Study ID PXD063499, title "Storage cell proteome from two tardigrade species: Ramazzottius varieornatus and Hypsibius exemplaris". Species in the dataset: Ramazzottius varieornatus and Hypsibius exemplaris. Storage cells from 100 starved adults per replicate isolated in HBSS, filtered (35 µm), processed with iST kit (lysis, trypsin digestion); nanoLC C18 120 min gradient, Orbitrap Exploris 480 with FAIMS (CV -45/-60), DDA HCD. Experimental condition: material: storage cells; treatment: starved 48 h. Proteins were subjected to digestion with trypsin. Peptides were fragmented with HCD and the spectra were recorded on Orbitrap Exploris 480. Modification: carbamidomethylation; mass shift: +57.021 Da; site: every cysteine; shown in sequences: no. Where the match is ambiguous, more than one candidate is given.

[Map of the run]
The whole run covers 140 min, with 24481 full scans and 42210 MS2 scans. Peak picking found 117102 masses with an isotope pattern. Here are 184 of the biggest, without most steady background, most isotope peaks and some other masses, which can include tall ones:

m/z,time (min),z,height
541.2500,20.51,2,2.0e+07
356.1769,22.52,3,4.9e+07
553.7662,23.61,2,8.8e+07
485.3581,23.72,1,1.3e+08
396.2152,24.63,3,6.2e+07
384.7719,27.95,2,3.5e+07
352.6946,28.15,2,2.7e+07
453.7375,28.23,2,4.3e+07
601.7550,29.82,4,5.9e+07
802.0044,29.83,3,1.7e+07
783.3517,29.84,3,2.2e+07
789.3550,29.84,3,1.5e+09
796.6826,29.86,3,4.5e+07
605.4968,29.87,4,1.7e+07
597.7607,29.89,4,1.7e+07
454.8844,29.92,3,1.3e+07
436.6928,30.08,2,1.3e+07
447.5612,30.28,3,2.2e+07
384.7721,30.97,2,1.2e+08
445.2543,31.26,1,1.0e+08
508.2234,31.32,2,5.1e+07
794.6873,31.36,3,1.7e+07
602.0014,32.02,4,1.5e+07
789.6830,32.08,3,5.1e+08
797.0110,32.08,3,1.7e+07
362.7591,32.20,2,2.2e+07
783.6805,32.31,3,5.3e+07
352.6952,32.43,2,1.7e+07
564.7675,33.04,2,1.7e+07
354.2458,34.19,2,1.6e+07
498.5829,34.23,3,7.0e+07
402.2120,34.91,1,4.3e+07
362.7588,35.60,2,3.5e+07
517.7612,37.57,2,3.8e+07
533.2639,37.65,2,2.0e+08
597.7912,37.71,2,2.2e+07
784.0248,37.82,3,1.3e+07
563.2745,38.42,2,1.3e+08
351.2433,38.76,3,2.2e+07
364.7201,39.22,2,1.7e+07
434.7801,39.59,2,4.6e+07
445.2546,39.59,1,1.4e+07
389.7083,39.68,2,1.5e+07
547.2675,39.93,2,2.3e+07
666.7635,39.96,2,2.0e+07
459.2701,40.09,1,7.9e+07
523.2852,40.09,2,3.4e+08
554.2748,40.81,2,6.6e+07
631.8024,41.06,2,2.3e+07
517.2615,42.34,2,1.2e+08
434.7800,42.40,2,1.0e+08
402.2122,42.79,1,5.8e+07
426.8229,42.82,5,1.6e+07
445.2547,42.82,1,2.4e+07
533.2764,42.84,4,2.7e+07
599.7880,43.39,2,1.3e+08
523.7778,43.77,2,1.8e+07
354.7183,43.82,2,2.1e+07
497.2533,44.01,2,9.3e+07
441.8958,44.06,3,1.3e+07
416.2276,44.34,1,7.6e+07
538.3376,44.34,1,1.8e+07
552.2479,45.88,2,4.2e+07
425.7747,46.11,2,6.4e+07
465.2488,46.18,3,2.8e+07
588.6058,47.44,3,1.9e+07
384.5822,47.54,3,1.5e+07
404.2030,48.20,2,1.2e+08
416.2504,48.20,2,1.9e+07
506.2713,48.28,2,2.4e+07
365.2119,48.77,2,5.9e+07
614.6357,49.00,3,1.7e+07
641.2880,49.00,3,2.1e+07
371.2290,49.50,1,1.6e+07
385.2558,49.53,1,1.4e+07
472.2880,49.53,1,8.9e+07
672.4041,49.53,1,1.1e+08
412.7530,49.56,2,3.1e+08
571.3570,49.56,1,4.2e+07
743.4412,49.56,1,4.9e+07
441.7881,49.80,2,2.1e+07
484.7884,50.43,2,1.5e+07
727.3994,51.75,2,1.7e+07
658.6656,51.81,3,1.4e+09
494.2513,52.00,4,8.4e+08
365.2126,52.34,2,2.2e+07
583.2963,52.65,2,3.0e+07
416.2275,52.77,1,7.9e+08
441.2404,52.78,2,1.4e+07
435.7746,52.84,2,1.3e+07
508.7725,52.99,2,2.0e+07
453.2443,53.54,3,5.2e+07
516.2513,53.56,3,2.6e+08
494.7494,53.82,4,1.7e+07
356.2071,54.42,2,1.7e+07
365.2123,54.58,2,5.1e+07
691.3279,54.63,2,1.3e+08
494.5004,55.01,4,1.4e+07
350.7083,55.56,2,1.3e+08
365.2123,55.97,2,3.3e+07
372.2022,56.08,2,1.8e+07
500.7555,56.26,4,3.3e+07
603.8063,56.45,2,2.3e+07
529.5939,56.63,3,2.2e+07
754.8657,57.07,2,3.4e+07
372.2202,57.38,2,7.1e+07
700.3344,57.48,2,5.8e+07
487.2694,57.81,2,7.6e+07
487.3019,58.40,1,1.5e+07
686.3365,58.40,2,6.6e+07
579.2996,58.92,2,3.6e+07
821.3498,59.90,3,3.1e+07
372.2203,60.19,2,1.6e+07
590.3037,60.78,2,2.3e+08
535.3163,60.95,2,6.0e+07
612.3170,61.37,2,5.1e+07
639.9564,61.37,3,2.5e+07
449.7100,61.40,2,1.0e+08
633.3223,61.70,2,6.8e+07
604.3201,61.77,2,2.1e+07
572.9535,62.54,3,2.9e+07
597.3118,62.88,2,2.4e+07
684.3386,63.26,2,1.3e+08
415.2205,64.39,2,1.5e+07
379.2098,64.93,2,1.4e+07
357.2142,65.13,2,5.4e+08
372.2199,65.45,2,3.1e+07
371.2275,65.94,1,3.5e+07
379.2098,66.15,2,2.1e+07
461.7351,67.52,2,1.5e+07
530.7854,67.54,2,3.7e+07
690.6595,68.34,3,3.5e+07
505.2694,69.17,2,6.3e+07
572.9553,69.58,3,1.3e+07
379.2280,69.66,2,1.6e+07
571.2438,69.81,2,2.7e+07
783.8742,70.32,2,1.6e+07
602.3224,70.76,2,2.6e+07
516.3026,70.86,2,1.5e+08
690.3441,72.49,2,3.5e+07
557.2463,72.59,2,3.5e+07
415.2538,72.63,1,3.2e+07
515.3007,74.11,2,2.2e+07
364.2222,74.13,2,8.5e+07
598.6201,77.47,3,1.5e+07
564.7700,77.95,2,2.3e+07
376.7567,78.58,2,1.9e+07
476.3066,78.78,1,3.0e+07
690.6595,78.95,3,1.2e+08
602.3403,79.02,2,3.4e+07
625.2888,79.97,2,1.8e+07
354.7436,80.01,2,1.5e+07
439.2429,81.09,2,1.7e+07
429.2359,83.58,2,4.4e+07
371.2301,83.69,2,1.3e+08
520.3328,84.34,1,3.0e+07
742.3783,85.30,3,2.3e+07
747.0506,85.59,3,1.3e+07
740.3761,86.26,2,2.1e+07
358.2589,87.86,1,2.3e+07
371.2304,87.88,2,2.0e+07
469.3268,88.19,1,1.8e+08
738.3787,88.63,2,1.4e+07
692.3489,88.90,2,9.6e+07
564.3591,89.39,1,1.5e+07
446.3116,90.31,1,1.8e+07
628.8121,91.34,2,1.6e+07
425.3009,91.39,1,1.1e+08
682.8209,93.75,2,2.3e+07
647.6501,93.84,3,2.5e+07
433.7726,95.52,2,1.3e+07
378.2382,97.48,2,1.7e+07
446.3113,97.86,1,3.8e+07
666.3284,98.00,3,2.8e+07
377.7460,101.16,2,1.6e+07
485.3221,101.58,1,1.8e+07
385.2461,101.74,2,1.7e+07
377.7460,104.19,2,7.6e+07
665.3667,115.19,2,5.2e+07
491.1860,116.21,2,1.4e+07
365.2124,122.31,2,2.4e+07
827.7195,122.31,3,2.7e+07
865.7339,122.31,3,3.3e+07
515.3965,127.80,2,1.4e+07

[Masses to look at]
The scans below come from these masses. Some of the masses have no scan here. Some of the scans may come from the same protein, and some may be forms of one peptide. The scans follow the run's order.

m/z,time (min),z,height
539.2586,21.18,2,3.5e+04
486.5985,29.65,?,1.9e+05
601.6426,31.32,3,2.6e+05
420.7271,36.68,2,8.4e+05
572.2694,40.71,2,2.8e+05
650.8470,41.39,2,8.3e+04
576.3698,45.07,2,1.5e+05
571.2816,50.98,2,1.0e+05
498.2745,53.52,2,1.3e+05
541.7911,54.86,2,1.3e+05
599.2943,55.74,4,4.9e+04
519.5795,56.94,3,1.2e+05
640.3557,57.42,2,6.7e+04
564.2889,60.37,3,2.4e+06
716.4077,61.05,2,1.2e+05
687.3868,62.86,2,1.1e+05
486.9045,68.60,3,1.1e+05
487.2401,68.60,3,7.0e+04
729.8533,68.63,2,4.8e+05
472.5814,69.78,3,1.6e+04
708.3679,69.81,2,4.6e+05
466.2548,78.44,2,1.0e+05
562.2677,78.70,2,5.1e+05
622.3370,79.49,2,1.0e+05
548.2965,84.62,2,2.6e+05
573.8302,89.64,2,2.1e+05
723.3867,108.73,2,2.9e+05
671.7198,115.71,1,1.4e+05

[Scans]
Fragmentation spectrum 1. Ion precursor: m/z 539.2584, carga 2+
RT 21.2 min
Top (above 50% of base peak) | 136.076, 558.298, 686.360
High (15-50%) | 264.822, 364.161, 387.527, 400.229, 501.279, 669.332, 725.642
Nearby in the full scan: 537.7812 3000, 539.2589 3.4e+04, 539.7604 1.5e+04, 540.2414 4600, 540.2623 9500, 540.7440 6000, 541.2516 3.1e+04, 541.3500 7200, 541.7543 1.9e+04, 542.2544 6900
Peaks accounted for: y3 (400.23), y4 (501.28), y5 (558.30), y6 (686.36), y6-NH3 (669.33), immonium Y (136.08)
Best match: GGGGYQGTPQR
Chance of being right: 0.90
Other possibilities: nothing close
From: Serine/arginine-rich splicing factor 2 (BV898_02344, A0A1W0X7U3)

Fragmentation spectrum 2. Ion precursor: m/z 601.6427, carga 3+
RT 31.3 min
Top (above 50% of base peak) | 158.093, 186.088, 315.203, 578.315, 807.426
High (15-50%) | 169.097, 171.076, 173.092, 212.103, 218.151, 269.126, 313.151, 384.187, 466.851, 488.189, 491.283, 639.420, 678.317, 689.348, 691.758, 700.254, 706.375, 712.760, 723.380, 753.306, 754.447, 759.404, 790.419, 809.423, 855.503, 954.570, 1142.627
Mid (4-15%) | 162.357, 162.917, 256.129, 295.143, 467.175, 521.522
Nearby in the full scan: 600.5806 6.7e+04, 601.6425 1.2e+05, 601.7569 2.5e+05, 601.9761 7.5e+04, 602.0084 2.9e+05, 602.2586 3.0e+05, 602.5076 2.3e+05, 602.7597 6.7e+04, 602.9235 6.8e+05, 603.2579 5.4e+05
Peaks accounted for: y2 (218.15), y3 (315.20), y6 (639.42), y7 (754.45), y8 (855.50), y9 (954.57), y14++ (723.38), y16++ (809.42), b2 (186.09), b3-H2O (269.13), a2 (158.09), internal-PA (169.10), internal-AT (173.09)
Best match: NATATSDTSVTDKPVPAK
Chance of being right: 0.99
Other possibilities: nothing close
From: Apoptosis-inducing factor 1, mitochondrial (BV898_12808, A0A1W0WCS6)

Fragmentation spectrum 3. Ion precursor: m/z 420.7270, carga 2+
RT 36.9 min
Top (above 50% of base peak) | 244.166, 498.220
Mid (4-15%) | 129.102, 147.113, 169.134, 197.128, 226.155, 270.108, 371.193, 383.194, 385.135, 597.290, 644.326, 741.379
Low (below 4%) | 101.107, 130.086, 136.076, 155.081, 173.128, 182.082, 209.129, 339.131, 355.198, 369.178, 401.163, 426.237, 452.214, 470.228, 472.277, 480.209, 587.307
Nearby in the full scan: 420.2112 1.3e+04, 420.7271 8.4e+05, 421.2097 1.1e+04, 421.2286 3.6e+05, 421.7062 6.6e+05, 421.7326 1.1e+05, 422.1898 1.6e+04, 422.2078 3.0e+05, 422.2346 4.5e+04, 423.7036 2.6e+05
Peaks accounted for: y1 (147.11), y2 (244.17), y4 (472.28), y5 (587.31), y6 (644.33), y7 (741.38), y7++ (371.19), b2 (197.13), b4 (369.18), b6 (597.29), y1-H2O (129.10), y1-NH3 (130.09), a2 (169.13), a3 (226.16), internal-PG (155.08), internal-PGD (270.11), internal-PGDL (383.19), internal-PGDLD (498.22), immonium K (101.11)
Best match: VPGDLDPK
Chance of being right: 0.99
Other possibilities: nothing close
From: Chitin-binding type-2 domain-containing protein (RvY_05058-1, A0A1D1UTU5, Ramazzottius varieornatus)

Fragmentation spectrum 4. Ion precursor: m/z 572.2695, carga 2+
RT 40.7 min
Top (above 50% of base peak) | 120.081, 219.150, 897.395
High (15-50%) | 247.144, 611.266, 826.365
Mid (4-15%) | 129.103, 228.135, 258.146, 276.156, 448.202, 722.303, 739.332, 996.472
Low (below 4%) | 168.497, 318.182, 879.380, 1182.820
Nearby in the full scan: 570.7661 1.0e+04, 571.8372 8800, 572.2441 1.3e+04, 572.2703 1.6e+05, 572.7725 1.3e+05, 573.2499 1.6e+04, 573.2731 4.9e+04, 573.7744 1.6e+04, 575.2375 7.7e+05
Peaks accounted for: y2 (276.16), y4 (448.20), y5 (611.27), y6 (739.33), y7 (826.37), y8 (897.40), y9 (996.47), b2 (247.14), b3 (318.18), y1-H2O (129.10), y2-H2O (258.15), y6-NH3 (722.30), y8-H2O (879.38), a2 (219.15), immonium F (120.08)
Best match: FVASQYGDEK
Chance of being right: 0.99
Other possibilities: nothing close
From: Inhibitor of Bruton tyrosine kinase (BV898_08220, A0A1W0WRI7)

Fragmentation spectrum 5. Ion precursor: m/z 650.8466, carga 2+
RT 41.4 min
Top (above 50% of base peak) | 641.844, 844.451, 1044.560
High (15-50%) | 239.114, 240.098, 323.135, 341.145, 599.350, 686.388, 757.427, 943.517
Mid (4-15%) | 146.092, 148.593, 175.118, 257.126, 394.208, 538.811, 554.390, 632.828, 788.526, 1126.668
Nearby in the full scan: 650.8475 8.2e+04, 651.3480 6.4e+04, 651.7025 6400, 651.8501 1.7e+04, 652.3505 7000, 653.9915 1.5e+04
Peaks accounted for: y1 (175.12), y5 (599.35), y6 (686.39), y7 (757.43), y8 (844.45), y9 (943.52), y10 (1044.56), b2 (257.13), b2-H2O (239.11), b2-NH3 (240.10), b3-NH3 (341.15), p-H2O++ (641.84)
Best match: QQTVSASPEVVR
Chance of being right: 0.99
Other possibilities: nothing close
From: Apoptosis-inducing factor 1, mitochondrial (BV898_12808, A0A1W0WCS6)

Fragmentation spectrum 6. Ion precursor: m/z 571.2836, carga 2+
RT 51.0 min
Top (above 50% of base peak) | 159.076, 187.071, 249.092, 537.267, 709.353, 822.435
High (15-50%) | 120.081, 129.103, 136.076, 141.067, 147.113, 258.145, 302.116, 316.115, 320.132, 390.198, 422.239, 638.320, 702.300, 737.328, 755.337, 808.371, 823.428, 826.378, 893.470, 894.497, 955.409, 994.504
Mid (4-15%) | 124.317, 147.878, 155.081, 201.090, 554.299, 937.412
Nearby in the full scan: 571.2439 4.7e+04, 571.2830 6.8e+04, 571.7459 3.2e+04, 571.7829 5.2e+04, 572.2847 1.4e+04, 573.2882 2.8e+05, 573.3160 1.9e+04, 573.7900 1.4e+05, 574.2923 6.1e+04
Peaks accounted for: y1 (147.11), y3 (422.24), y4 (537.27), y5 (638.32), y6 (709.35), y7 (822.44), y8 (893.47), b2 (249.09), b3 (320.13), y1-H2O (129.10), y2-NH3 (258.15), b3-H2O (302.12), immonium F (120.08)
Best match: M(ox)TALATDFQK
Chance of being right: 0.99
Other possibilities: nothing close
From: carnitine O-palmitoyltransferase (BV898_03660, A0A1W0X4Q7)

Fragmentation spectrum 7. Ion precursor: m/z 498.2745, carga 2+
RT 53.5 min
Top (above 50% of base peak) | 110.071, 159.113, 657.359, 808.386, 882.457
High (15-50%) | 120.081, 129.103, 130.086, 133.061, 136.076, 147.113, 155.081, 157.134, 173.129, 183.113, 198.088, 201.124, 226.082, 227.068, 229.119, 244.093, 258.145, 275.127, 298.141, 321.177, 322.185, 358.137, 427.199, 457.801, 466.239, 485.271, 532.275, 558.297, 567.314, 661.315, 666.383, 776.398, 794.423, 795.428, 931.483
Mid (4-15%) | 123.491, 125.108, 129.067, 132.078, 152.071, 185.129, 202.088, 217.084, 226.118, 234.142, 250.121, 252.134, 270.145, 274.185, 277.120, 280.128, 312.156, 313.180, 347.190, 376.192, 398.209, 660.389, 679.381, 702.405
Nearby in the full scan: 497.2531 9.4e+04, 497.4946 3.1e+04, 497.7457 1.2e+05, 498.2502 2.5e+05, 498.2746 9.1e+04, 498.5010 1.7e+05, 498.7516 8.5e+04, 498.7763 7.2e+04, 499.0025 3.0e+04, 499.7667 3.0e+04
Peaks accounted for: y1 (147.11), y2 (234.14), y3 (321.18), y5 (567.31), y6 (666.38), y7 (795.43), y8 (882.46), b2 (201.12), y1-H2O (129.10), y1-NH3 (130.09), b2-H2O (183.11), b3-H2O (312.16), b5-H2O (558.30), b6-H2O (657.36), a2 (173.13), immonium F (120.08)
Best match: LSEVFVSSK
Chance of being right: 0.98
Other possibilities: nothing close
From: Threonine synthase-like 2 (BV898_10043, A0A1W0WKQ2)

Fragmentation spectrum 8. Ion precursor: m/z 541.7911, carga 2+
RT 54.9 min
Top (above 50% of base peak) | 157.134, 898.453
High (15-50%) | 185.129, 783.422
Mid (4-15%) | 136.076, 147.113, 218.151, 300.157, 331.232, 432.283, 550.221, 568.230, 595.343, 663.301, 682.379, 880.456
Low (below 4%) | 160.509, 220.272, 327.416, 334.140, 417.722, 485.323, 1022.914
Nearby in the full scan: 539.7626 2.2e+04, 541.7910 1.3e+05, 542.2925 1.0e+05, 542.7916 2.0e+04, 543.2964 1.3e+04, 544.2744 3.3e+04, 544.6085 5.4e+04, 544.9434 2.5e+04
Peaks accounted for: y1 (147.11), y2 (218.15), y3 (331.23), y4 (432.28), y5 (595.34), y6 (682.38), y7 (783.42), y8 (898.45), b2 (185.13), b3 (300.16), y8-H2O (880.46), a2 (157.13), immonium Y (136.08)
Best match: AIDTSYTLAK
Chance of being right: 0.99
Other possibilities: nothing close
From: carnitine O-palmitoyltransferase (BV898_03660, A0A1W0X4Q7)

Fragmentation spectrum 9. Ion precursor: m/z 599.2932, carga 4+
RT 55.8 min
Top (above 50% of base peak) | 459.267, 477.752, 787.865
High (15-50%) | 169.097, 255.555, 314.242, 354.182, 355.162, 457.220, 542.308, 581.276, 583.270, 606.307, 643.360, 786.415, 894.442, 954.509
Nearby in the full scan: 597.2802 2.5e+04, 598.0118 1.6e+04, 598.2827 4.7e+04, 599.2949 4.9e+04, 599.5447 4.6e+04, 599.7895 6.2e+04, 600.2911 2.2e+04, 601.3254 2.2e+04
Peaks accounted for: y4 (459.27), y5 (606.31), y6++ (354.18), b5 (583.27), b8 (894.44), b14++ (787.87), y5-CH4SO (542.31)
Best match: M(ox)AQHVPTLHPTSEELTM(ox)GNIR
Chance of being right: 0.90
Other possibilities: nothing close
From: small monomeric GTPase (BV898_03568, A0A1W0X4R4)

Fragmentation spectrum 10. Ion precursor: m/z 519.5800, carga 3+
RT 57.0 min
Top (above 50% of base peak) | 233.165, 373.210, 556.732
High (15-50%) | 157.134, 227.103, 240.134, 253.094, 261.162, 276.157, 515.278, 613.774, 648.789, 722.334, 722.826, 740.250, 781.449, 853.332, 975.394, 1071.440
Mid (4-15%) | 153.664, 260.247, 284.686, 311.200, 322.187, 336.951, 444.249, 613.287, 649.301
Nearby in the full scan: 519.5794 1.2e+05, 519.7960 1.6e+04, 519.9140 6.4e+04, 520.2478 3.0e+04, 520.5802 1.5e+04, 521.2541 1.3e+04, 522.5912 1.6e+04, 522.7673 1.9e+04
Peaks accounted for: y2 (276.16), y3 (373.21), y4 (444.25), y5 (515.28), y9 (975.39), y10++ (556.73), y12++ (648.79), y13++ (722.33), b2 (261.16), y6-NH3 (613.29), a2 (233.17), internal-PE (227.10), internal-AAP (240.13), internal-HD (253.09), internal-ALH (322.19)
Best match: LFALHDDDDAAPEK
Chance of being right: 0.99
Other possibilities: nothing close
From: Apoptosis-inducing factor 1, mitochondrial (BV898_12808, A0A1W0WCS6)

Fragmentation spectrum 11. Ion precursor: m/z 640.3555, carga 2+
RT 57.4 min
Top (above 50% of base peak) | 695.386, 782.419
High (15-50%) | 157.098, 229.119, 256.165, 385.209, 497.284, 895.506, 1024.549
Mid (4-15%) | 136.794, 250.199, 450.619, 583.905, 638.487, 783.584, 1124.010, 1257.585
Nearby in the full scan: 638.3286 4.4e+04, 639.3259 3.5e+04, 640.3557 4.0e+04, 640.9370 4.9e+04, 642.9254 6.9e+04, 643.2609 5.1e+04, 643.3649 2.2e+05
Peaks accounted for: y4 (497.28), y6 (695.39), y7 (782.42), y8 (895.51), y9 (1024.55), b2 (157.10), b3 (256.17), b4 (385.21), internal-VE (229.12)
Best match: GVVELSPTPPQR
Chance of being right: 0.99
Other possibilities: nothing close
From: carnitine O-palmitoyltransferase (BV898_03660, A0A1W0X4Q7)

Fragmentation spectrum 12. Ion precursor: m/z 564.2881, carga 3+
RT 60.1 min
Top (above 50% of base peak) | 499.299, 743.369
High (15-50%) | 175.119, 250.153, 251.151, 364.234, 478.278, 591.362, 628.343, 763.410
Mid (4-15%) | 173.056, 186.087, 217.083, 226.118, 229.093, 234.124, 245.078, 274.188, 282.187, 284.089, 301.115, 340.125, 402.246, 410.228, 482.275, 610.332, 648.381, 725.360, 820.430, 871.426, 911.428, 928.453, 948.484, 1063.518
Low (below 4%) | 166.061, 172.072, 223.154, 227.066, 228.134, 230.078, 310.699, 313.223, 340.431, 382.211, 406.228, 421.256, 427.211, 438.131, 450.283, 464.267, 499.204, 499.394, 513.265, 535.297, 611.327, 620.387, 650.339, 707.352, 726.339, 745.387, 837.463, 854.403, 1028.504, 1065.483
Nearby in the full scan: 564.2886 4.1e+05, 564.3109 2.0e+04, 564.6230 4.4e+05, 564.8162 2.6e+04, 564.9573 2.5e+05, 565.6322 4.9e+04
Peaks accounted for: y1 (175.12), y2 (274.19), y3 (402.25), y4 (499.30), y4++ (250.15), y5 (628.34), y6 (743.37), y7 (871.43), y8 (928.45), b2 (251.15), b3 (364.23), b4 (421.26), b5 (478.28), b6 (591.36), b7 (648.38), b8 (763.41), b8++ (382.21), b9 (820.43), b10 (948.48), b11 (1063.52), y4-NH3 (482.28), y5-H2O (610.33), y6-H2O (725.36), y6-NH3 (726.34), y7-NH3 (854.40), y7-H2O++ (427.21), y8-NH3 (911.43), a2 (223.15), a5 (450.28), a7 (620.39), internal-GD (173.06), internal-GQ (186.09), internal-DE-CO (217.08), internal-PQ (226.12), internal-DE-H2O (227.07), internal-QV (228.13), internal-GDG (230.08), internal-DE (245.08), internal-DGQ (301.12)
Best match: LHIGGIGDGQDEPQVR
Chance of being right: 0.99
Other possibilities: nothing close
From: Serine/arginine-rich splicing factor 2 (BV898_02344, A0A1W0X7U3)

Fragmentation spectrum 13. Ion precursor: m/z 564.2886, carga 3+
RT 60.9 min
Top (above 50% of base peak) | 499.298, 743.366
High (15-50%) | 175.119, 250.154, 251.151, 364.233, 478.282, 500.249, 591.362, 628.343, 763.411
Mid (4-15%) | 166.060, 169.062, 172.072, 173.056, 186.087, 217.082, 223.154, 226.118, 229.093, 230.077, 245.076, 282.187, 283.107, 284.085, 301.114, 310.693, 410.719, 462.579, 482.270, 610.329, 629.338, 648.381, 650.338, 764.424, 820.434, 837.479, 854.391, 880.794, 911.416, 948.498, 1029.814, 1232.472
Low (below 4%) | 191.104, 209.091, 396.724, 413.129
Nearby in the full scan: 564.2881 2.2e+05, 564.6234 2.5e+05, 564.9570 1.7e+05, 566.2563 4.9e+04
Same precursor as scan 12. Recurring here: scan 12's b8, b9, b10, y1, y4, y4++, y5 and y6.
Peaks accounted for: y1 (175.12), y4 (499.30), y4++ (250.15), y5 (628.34), y6 (743.37), b2 (251.15), b3 (364.23), b5 (478.28), b6 (591.36), b7 (648.38), b8 (763.41), b9 (820.43), b9++ (410.72), b10 (948.50), y4-NH3 (482.27), y5-H2O (610.33), y8-NH3 (911.42), a2 (223.15), internal-GD (173.06), internal-GQ (186.09), internal-DE-CO (217.08), internal-PQ (226.12), internal-GDG (230.08), internal-DE (245.08), internal-DGQ (301.11)
Best match: LHIGGIGDGQDEPQVR
Chance of being right: 0.99
Other possibilities: nothing close
From: Serine/arginine-rich splicing factor 2 (BV898_02344, A0A1W0X7U3)

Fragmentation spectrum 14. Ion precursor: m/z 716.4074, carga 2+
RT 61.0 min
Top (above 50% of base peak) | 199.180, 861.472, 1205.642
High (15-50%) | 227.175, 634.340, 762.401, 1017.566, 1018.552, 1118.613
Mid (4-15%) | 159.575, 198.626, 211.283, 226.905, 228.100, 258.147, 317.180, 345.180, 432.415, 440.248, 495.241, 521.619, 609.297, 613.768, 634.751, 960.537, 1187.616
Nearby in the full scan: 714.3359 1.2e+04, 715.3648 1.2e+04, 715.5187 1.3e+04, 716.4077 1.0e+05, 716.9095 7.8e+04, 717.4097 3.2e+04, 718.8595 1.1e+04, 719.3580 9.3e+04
Peaks accounted for: y6 (634.34), y7 (762.40), y8 (861.47), y9 (960.54), y10 (1017.57), y11 (1118.61), y12 (1205.64), b2 (227.18), y12-H2O (1187.62), a2 (199.18), internal-TGV (258.15), internal-STGV (345.18)
Best match: LLSTGVVQTDATVK
Chance of being right: 0.99
Other possibilities: nothing close
From: Threonine synthase-like 2 (BV898_10043, A0A1W0WKQ2)

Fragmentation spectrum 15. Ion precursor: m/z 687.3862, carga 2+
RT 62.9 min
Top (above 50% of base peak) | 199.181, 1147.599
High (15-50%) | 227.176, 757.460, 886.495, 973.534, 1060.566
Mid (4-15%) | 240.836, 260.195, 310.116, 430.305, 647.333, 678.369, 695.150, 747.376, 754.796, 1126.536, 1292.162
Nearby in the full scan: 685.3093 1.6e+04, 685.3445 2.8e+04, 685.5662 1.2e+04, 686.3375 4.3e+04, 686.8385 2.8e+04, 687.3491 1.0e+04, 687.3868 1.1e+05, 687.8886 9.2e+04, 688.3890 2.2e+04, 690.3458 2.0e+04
Peaks accounted for: y2 (260.20), y4 (430.31), y8 (757.46), y9 (886.50), y10 (973.53), y11 (1060.57), y12 (1147.60), b2 (227.18), a2 (199.18)
Best match: LLSSSENGGVAVLK
Chance of being right: 0.99
Other possibilities: nothing close
From: Apoptosis-inducing factor 1, mitochondrial (BV898_12808, A0A1W0WCS6)

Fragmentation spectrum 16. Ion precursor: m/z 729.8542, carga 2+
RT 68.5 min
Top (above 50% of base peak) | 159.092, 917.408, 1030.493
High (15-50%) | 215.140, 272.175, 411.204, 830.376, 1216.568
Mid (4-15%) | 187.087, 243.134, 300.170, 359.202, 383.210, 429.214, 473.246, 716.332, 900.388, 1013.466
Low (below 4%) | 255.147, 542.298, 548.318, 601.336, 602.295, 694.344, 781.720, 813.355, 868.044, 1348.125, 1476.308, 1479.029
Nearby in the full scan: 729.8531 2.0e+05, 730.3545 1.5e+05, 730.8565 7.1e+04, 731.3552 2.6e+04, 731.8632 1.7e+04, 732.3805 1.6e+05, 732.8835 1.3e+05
Peaks accounted for: y2 (272.18), y3 (359.20), y4 (473.25), y5 (602.30), y6 (716.33), y7 (830.38), y8 (917.41), y9 (1030.49), y10 (1216.57), b2 (243.13), b3 (429.21), b4 (542.30), y2-NH3 (255.15), y7-NH3 (813.36), y8-NH3 (900.39), y9-NH3 (1013.47), b3-H2O (411.20), a2 (215.14), internal-LW (300.17), immonium W (159.09)
Best match: ELWLSNNENSPR
Chance of being right: 0.99
Other possibilities: nothing close
From: Serine/arginine-rich splicing factor 2 (BV898_02344, A0A1W0X7U3)

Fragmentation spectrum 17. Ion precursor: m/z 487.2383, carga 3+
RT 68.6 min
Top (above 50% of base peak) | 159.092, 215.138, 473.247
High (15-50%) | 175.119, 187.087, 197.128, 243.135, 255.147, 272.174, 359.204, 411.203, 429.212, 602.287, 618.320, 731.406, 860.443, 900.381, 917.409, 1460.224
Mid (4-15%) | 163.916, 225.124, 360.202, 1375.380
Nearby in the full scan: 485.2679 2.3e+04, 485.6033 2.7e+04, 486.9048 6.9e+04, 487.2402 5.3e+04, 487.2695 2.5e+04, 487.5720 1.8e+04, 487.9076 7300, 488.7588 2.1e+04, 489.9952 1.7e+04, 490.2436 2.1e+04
Peaks accounted for: y1 (175.12), y2 (272.17), y3 (359.20), y4 (473.25), y5 (602.29), y8 (917.41), b2 (243.14), b3 (429.21), y2-NH3 (255.15), y8-NH3 (900.38), b2-H2O (225.12), b3-H2O (411.20), a2 (215.14), immonium W (159.09)
Best match: ELWLSNNENSPR via the M+1 peak
Chance of being right: 0.99
Other possibilities: nothing close
From: Serine/arginine-rich splicing factor 2 (BV898_02344, A0A1W0X7U3)

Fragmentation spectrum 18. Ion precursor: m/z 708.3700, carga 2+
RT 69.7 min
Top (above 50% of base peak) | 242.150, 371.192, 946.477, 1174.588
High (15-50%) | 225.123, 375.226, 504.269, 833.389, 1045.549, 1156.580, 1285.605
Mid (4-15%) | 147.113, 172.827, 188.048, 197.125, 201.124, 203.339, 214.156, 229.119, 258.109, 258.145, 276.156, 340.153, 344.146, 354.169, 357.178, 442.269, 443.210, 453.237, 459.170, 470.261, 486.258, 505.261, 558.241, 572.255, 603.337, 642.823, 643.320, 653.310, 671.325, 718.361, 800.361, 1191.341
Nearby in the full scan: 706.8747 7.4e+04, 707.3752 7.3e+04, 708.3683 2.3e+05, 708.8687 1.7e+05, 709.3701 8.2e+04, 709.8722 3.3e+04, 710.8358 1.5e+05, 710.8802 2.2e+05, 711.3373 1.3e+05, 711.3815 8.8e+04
Peaks accounted for: y1 (147.11), y2 (276.16), y3 (375.23), y4 (504.27), y5 (603.34), y6 (718.36), y7 (833.39), y8 (946.48), y9 (1045.55), y10 (1174.59), b2 (242.15), b3 (371.19), b4 (470.26), y2-H2O (258.15), y4-H2O (486.26), y10-H2O (1156.58), y11-NH3 (1285.61), y11-H2O++ (642.82), y11-NH3++ (643.32), b2-NH3 (225.12), b3-NH3 (354.17), b4-NH3 (453.24), a2 (214.16), a4 (442.27), internal-EV-CO (201.12), internal-EV (229.12), internal-QE (258.11), internal-IDD (344.15), internal-QEV (357.18)
Best match: LQEVIDDVEVEK
Chance of being right: 0.99
Other possibilities: nothing close
From: Amino acid transporter (BV898_05015, A0A1W0X0I1)

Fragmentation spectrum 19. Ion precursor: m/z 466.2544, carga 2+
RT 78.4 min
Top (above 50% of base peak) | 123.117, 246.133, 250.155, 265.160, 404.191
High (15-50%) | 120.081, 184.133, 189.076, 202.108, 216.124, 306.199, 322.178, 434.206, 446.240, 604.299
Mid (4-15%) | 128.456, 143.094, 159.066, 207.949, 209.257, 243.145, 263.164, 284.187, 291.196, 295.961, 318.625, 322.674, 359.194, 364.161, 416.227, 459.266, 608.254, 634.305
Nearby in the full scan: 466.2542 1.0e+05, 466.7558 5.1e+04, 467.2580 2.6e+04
Peaks accounted for: no assignments
Best match: no confident match

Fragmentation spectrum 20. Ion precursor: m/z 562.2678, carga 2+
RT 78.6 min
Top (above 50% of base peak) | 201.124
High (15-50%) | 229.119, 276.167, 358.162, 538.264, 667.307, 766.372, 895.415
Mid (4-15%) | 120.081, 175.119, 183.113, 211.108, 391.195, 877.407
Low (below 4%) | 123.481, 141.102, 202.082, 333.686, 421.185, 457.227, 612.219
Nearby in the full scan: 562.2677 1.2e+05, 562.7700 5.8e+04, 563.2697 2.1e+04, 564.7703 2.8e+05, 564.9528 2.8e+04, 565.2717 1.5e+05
Peaks accounted for: y1 (175.12), y2 (276.17), y3 (391.20), y4 (538.26), y5 (667.31), y6 (766.37), y7 (895.42), b2 (229.12), b3 (358.16), b4 (457.23), y7-H2O (877.41), b2-H2O (211.11), a2 (201.12), immonium F (120.08)
Best match: DLEVEFDTR
Chance of being right: 0.99
Other possibilities: nothing close
From: Ganglioside GM2 activator (BV898_08961, A0A1W0WP09)

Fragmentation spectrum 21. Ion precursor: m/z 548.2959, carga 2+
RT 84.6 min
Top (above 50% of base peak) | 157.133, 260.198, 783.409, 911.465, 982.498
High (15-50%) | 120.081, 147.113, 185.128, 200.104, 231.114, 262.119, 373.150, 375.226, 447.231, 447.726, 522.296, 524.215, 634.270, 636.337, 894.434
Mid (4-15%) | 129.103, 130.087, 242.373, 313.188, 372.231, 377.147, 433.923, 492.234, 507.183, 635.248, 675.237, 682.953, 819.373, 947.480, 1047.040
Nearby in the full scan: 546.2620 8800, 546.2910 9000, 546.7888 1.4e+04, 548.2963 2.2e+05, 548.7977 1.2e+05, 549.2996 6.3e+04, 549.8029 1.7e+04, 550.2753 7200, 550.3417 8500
Peaks accounted for: y1 (147.11), y2 (260.20), y3 (375.23), y4 (522.30), y5 (636.34), y6 (783.41), y7 (911.47), y8 (982.50), b2 (185.13), b3 (313.19), y1-H2O (129.10), y1-NH3 (130.09), y7-NH3 (894.43), y7-H2O++ (447.23), y7-NH3++ (447.73), b7-NH3 (819.37), a2 (157.13), internal-AQ (200.10), internal-FN (262.12), internal-NFD (377.15), internal-FNFD (524.22), immonium F (120.08)
Best match: IAQFNFDIK
Chance of being right: 0.99
Other possibilities: nothing close
From: SHSP domain-containing protein (BV898_14401, A0A9X6RJG8)

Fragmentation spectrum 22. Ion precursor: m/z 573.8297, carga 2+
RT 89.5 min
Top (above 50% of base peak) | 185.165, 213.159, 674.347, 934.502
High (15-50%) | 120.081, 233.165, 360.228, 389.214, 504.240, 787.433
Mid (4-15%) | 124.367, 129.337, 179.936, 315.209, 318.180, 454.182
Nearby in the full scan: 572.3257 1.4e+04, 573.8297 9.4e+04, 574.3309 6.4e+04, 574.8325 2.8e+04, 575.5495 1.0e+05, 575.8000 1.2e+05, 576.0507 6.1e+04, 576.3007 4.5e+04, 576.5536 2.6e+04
Peaks accounted for: y4 (389.21), y5 (504.24), y7 (674.35), y8 (787.43), y9 (934.50), b2 (213.16), b3 (360.23), a2 (185.17), internal-FLG (318.18), immonium F (120.08)
Best match: LVFLGLDNAGK
Chance of being right: 0.99
Other possibilities: nothing close
From: small monomeric GTPase (BV898_03568, A0A1W0X4R4)

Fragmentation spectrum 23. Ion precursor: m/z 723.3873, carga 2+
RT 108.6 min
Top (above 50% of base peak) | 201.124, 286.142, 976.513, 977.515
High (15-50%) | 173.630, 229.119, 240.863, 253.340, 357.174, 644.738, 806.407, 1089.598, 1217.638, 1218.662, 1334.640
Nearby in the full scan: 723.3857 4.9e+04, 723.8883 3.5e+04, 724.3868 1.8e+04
Peaks accounted for: y6 (806.41), y8 (976.51), y9 (1089.60), b2 (229.12), b3 (286.14), b4 (357.17), a2 (201.12), y8 isotope (977.52)
Best match: DIGAIGIDVW(diox)QVK
Chance of being right: 0.35
Other possibilities: another sequence or form [0.65]
From: Calreticulin (BV898_03895, A0A1W0X3P9), if the peptide is right

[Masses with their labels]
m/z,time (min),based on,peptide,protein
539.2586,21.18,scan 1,GGGGYQGTPQR,Serine/arginine-rich splicing factor 2 (A0A1W0X7U3)
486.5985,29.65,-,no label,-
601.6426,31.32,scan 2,NATATSDTSVTDKPVPAK,"Apoptosis-inducing factor 1, mitochondrial (A0A1W0WCS6)"
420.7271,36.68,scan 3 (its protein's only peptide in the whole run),VPGDLDPK,Chitin-binding type-2 domain-containing protein (A0A1D1UTU5) (rests on one peptide)
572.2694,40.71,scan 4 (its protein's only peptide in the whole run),FVASQYGDEK,Inhibitor of Bruton tyrosine kinase (A0A1W0WRI7) (rests on one peptide)
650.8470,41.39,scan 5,QQTVSASPEVVR,"Apoptosis-inducing factor 1, mitochondrial (A0A1W0WCS6)"
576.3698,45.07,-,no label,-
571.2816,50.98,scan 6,M(ox)TALATDFQK,carnitine O-palmitoyltransferase (A0A1W0X4Q7)
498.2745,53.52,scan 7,LSEVFVSSK,Threonine synthase-like 2 (A0A1W0WKQ2)
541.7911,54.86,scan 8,AIDTSYTLAK,carnitine O-palmitoyltransferase (A0A1W0X4Q7)
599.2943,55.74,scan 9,M(ox)AQHVPTLHPTSEELTM(ox)GNIR,small monomeric GTPase (A0A1W0X4R4)
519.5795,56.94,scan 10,LFALHDDDDAAPEK,"Apoptosis-inducing factor 1, mitochondrial (A0A1W0WCS6)"
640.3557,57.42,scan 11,GVVELSPTPPQR,carnitine O-palmitoyltransferase (A0A1W0X4Q7)
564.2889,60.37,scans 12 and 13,LHIGGIGDGQDEPQVR,Serine/arginine-rich splicing factor 2 (A0A1W0X7U3)
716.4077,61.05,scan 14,LLSTGVVQTDATVK,Threonine synthase-like 2 (A0A1W0WKQ2)
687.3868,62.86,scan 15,LLSSSENGGVAVLK,"Apoptosis-inducing factor 1, mitochondrial (A0A1W0WCS6)"
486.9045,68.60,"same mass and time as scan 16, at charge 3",ELWLSNNENSPR,Serine/arginine-rich splicing factor 2 (A0A1W0X7U3)
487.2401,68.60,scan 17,ELWLSNNENSPR via the M+1 peak,Serine/arginine-rich splicing factor 2 (A0A1W0X7U3)
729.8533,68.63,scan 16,ELWLSNNENSPR,Serine/arginine-rich splicing factor 2 (A0A1W0X7U3)
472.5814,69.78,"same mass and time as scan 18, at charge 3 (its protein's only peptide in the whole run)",LQEVIDDVEVEK,Amino acid transporter (A0A1W0X0I1) (rests on one peptide)
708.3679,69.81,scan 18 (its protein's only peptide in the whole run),LQEVIDDVEVEK,Amino acid transporter (A0A1W0X0I1) (rests on one peptide)
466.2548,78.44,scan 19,no label,-
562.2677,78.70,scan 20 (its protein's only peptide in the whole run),DLEVEFDTR,Ganglioside GM2 activator (A0A1W0WP09) (rests on one peptide)
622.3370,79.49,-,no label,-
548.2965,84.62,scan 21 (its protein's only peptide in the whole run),IAQFNFDIK,SHSP domain-containing protein (A0A9X6RJG8) (rests on one peptide)
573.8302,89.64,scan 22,LVFLGLDNAGK,small monomeric GTPase (A0A1W0X4R4)
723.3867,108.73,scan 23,DIGAIGIDVW(diox)QVK (only a guess),"Calreticulin (A0A1W0X3P9), if the peptide is right"
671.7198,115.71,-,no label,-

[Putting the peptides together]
- Scans 1, 12, 13, 16 and 17: 3 peptides of Serine/arginine-rich splicing factor 2 (BV898_02344, A0A1W0X7U3). These scans cover residues 68-78, 87-102 and 113-124 of its 285 residues.
- Scans 2, 5, 10 and 15: 4 peptides of Apoptosis-inducing factor 1, mitochondrial (BV898_12808, A0A1W0WCS6). These scans cover residues 141-152, 169-186, 297-310 and 680-693 of its 706 residues.
- Scans 6, 8 and 11: 3 peptides of carnitine O-palmitoyltransferase (BV898_03660, A0A1W0X4Q7). These scans cover residues 203-212, 505-516 and 528-537 of its 766 residues.
- Scans 7 and 14: 2 peptides of Threonine synthase-like 2 (BV898_10043, A0A1W0WKQ2). These scans cover residues 359-372 and 406-414 of its 520 residues.
- Scans 9 and 22: 2 peptides of small monomeric GTPase (BV898_03568, A0A1W0X4R4). These scans cover residues 23-33 and 45-65 of its 193 residues.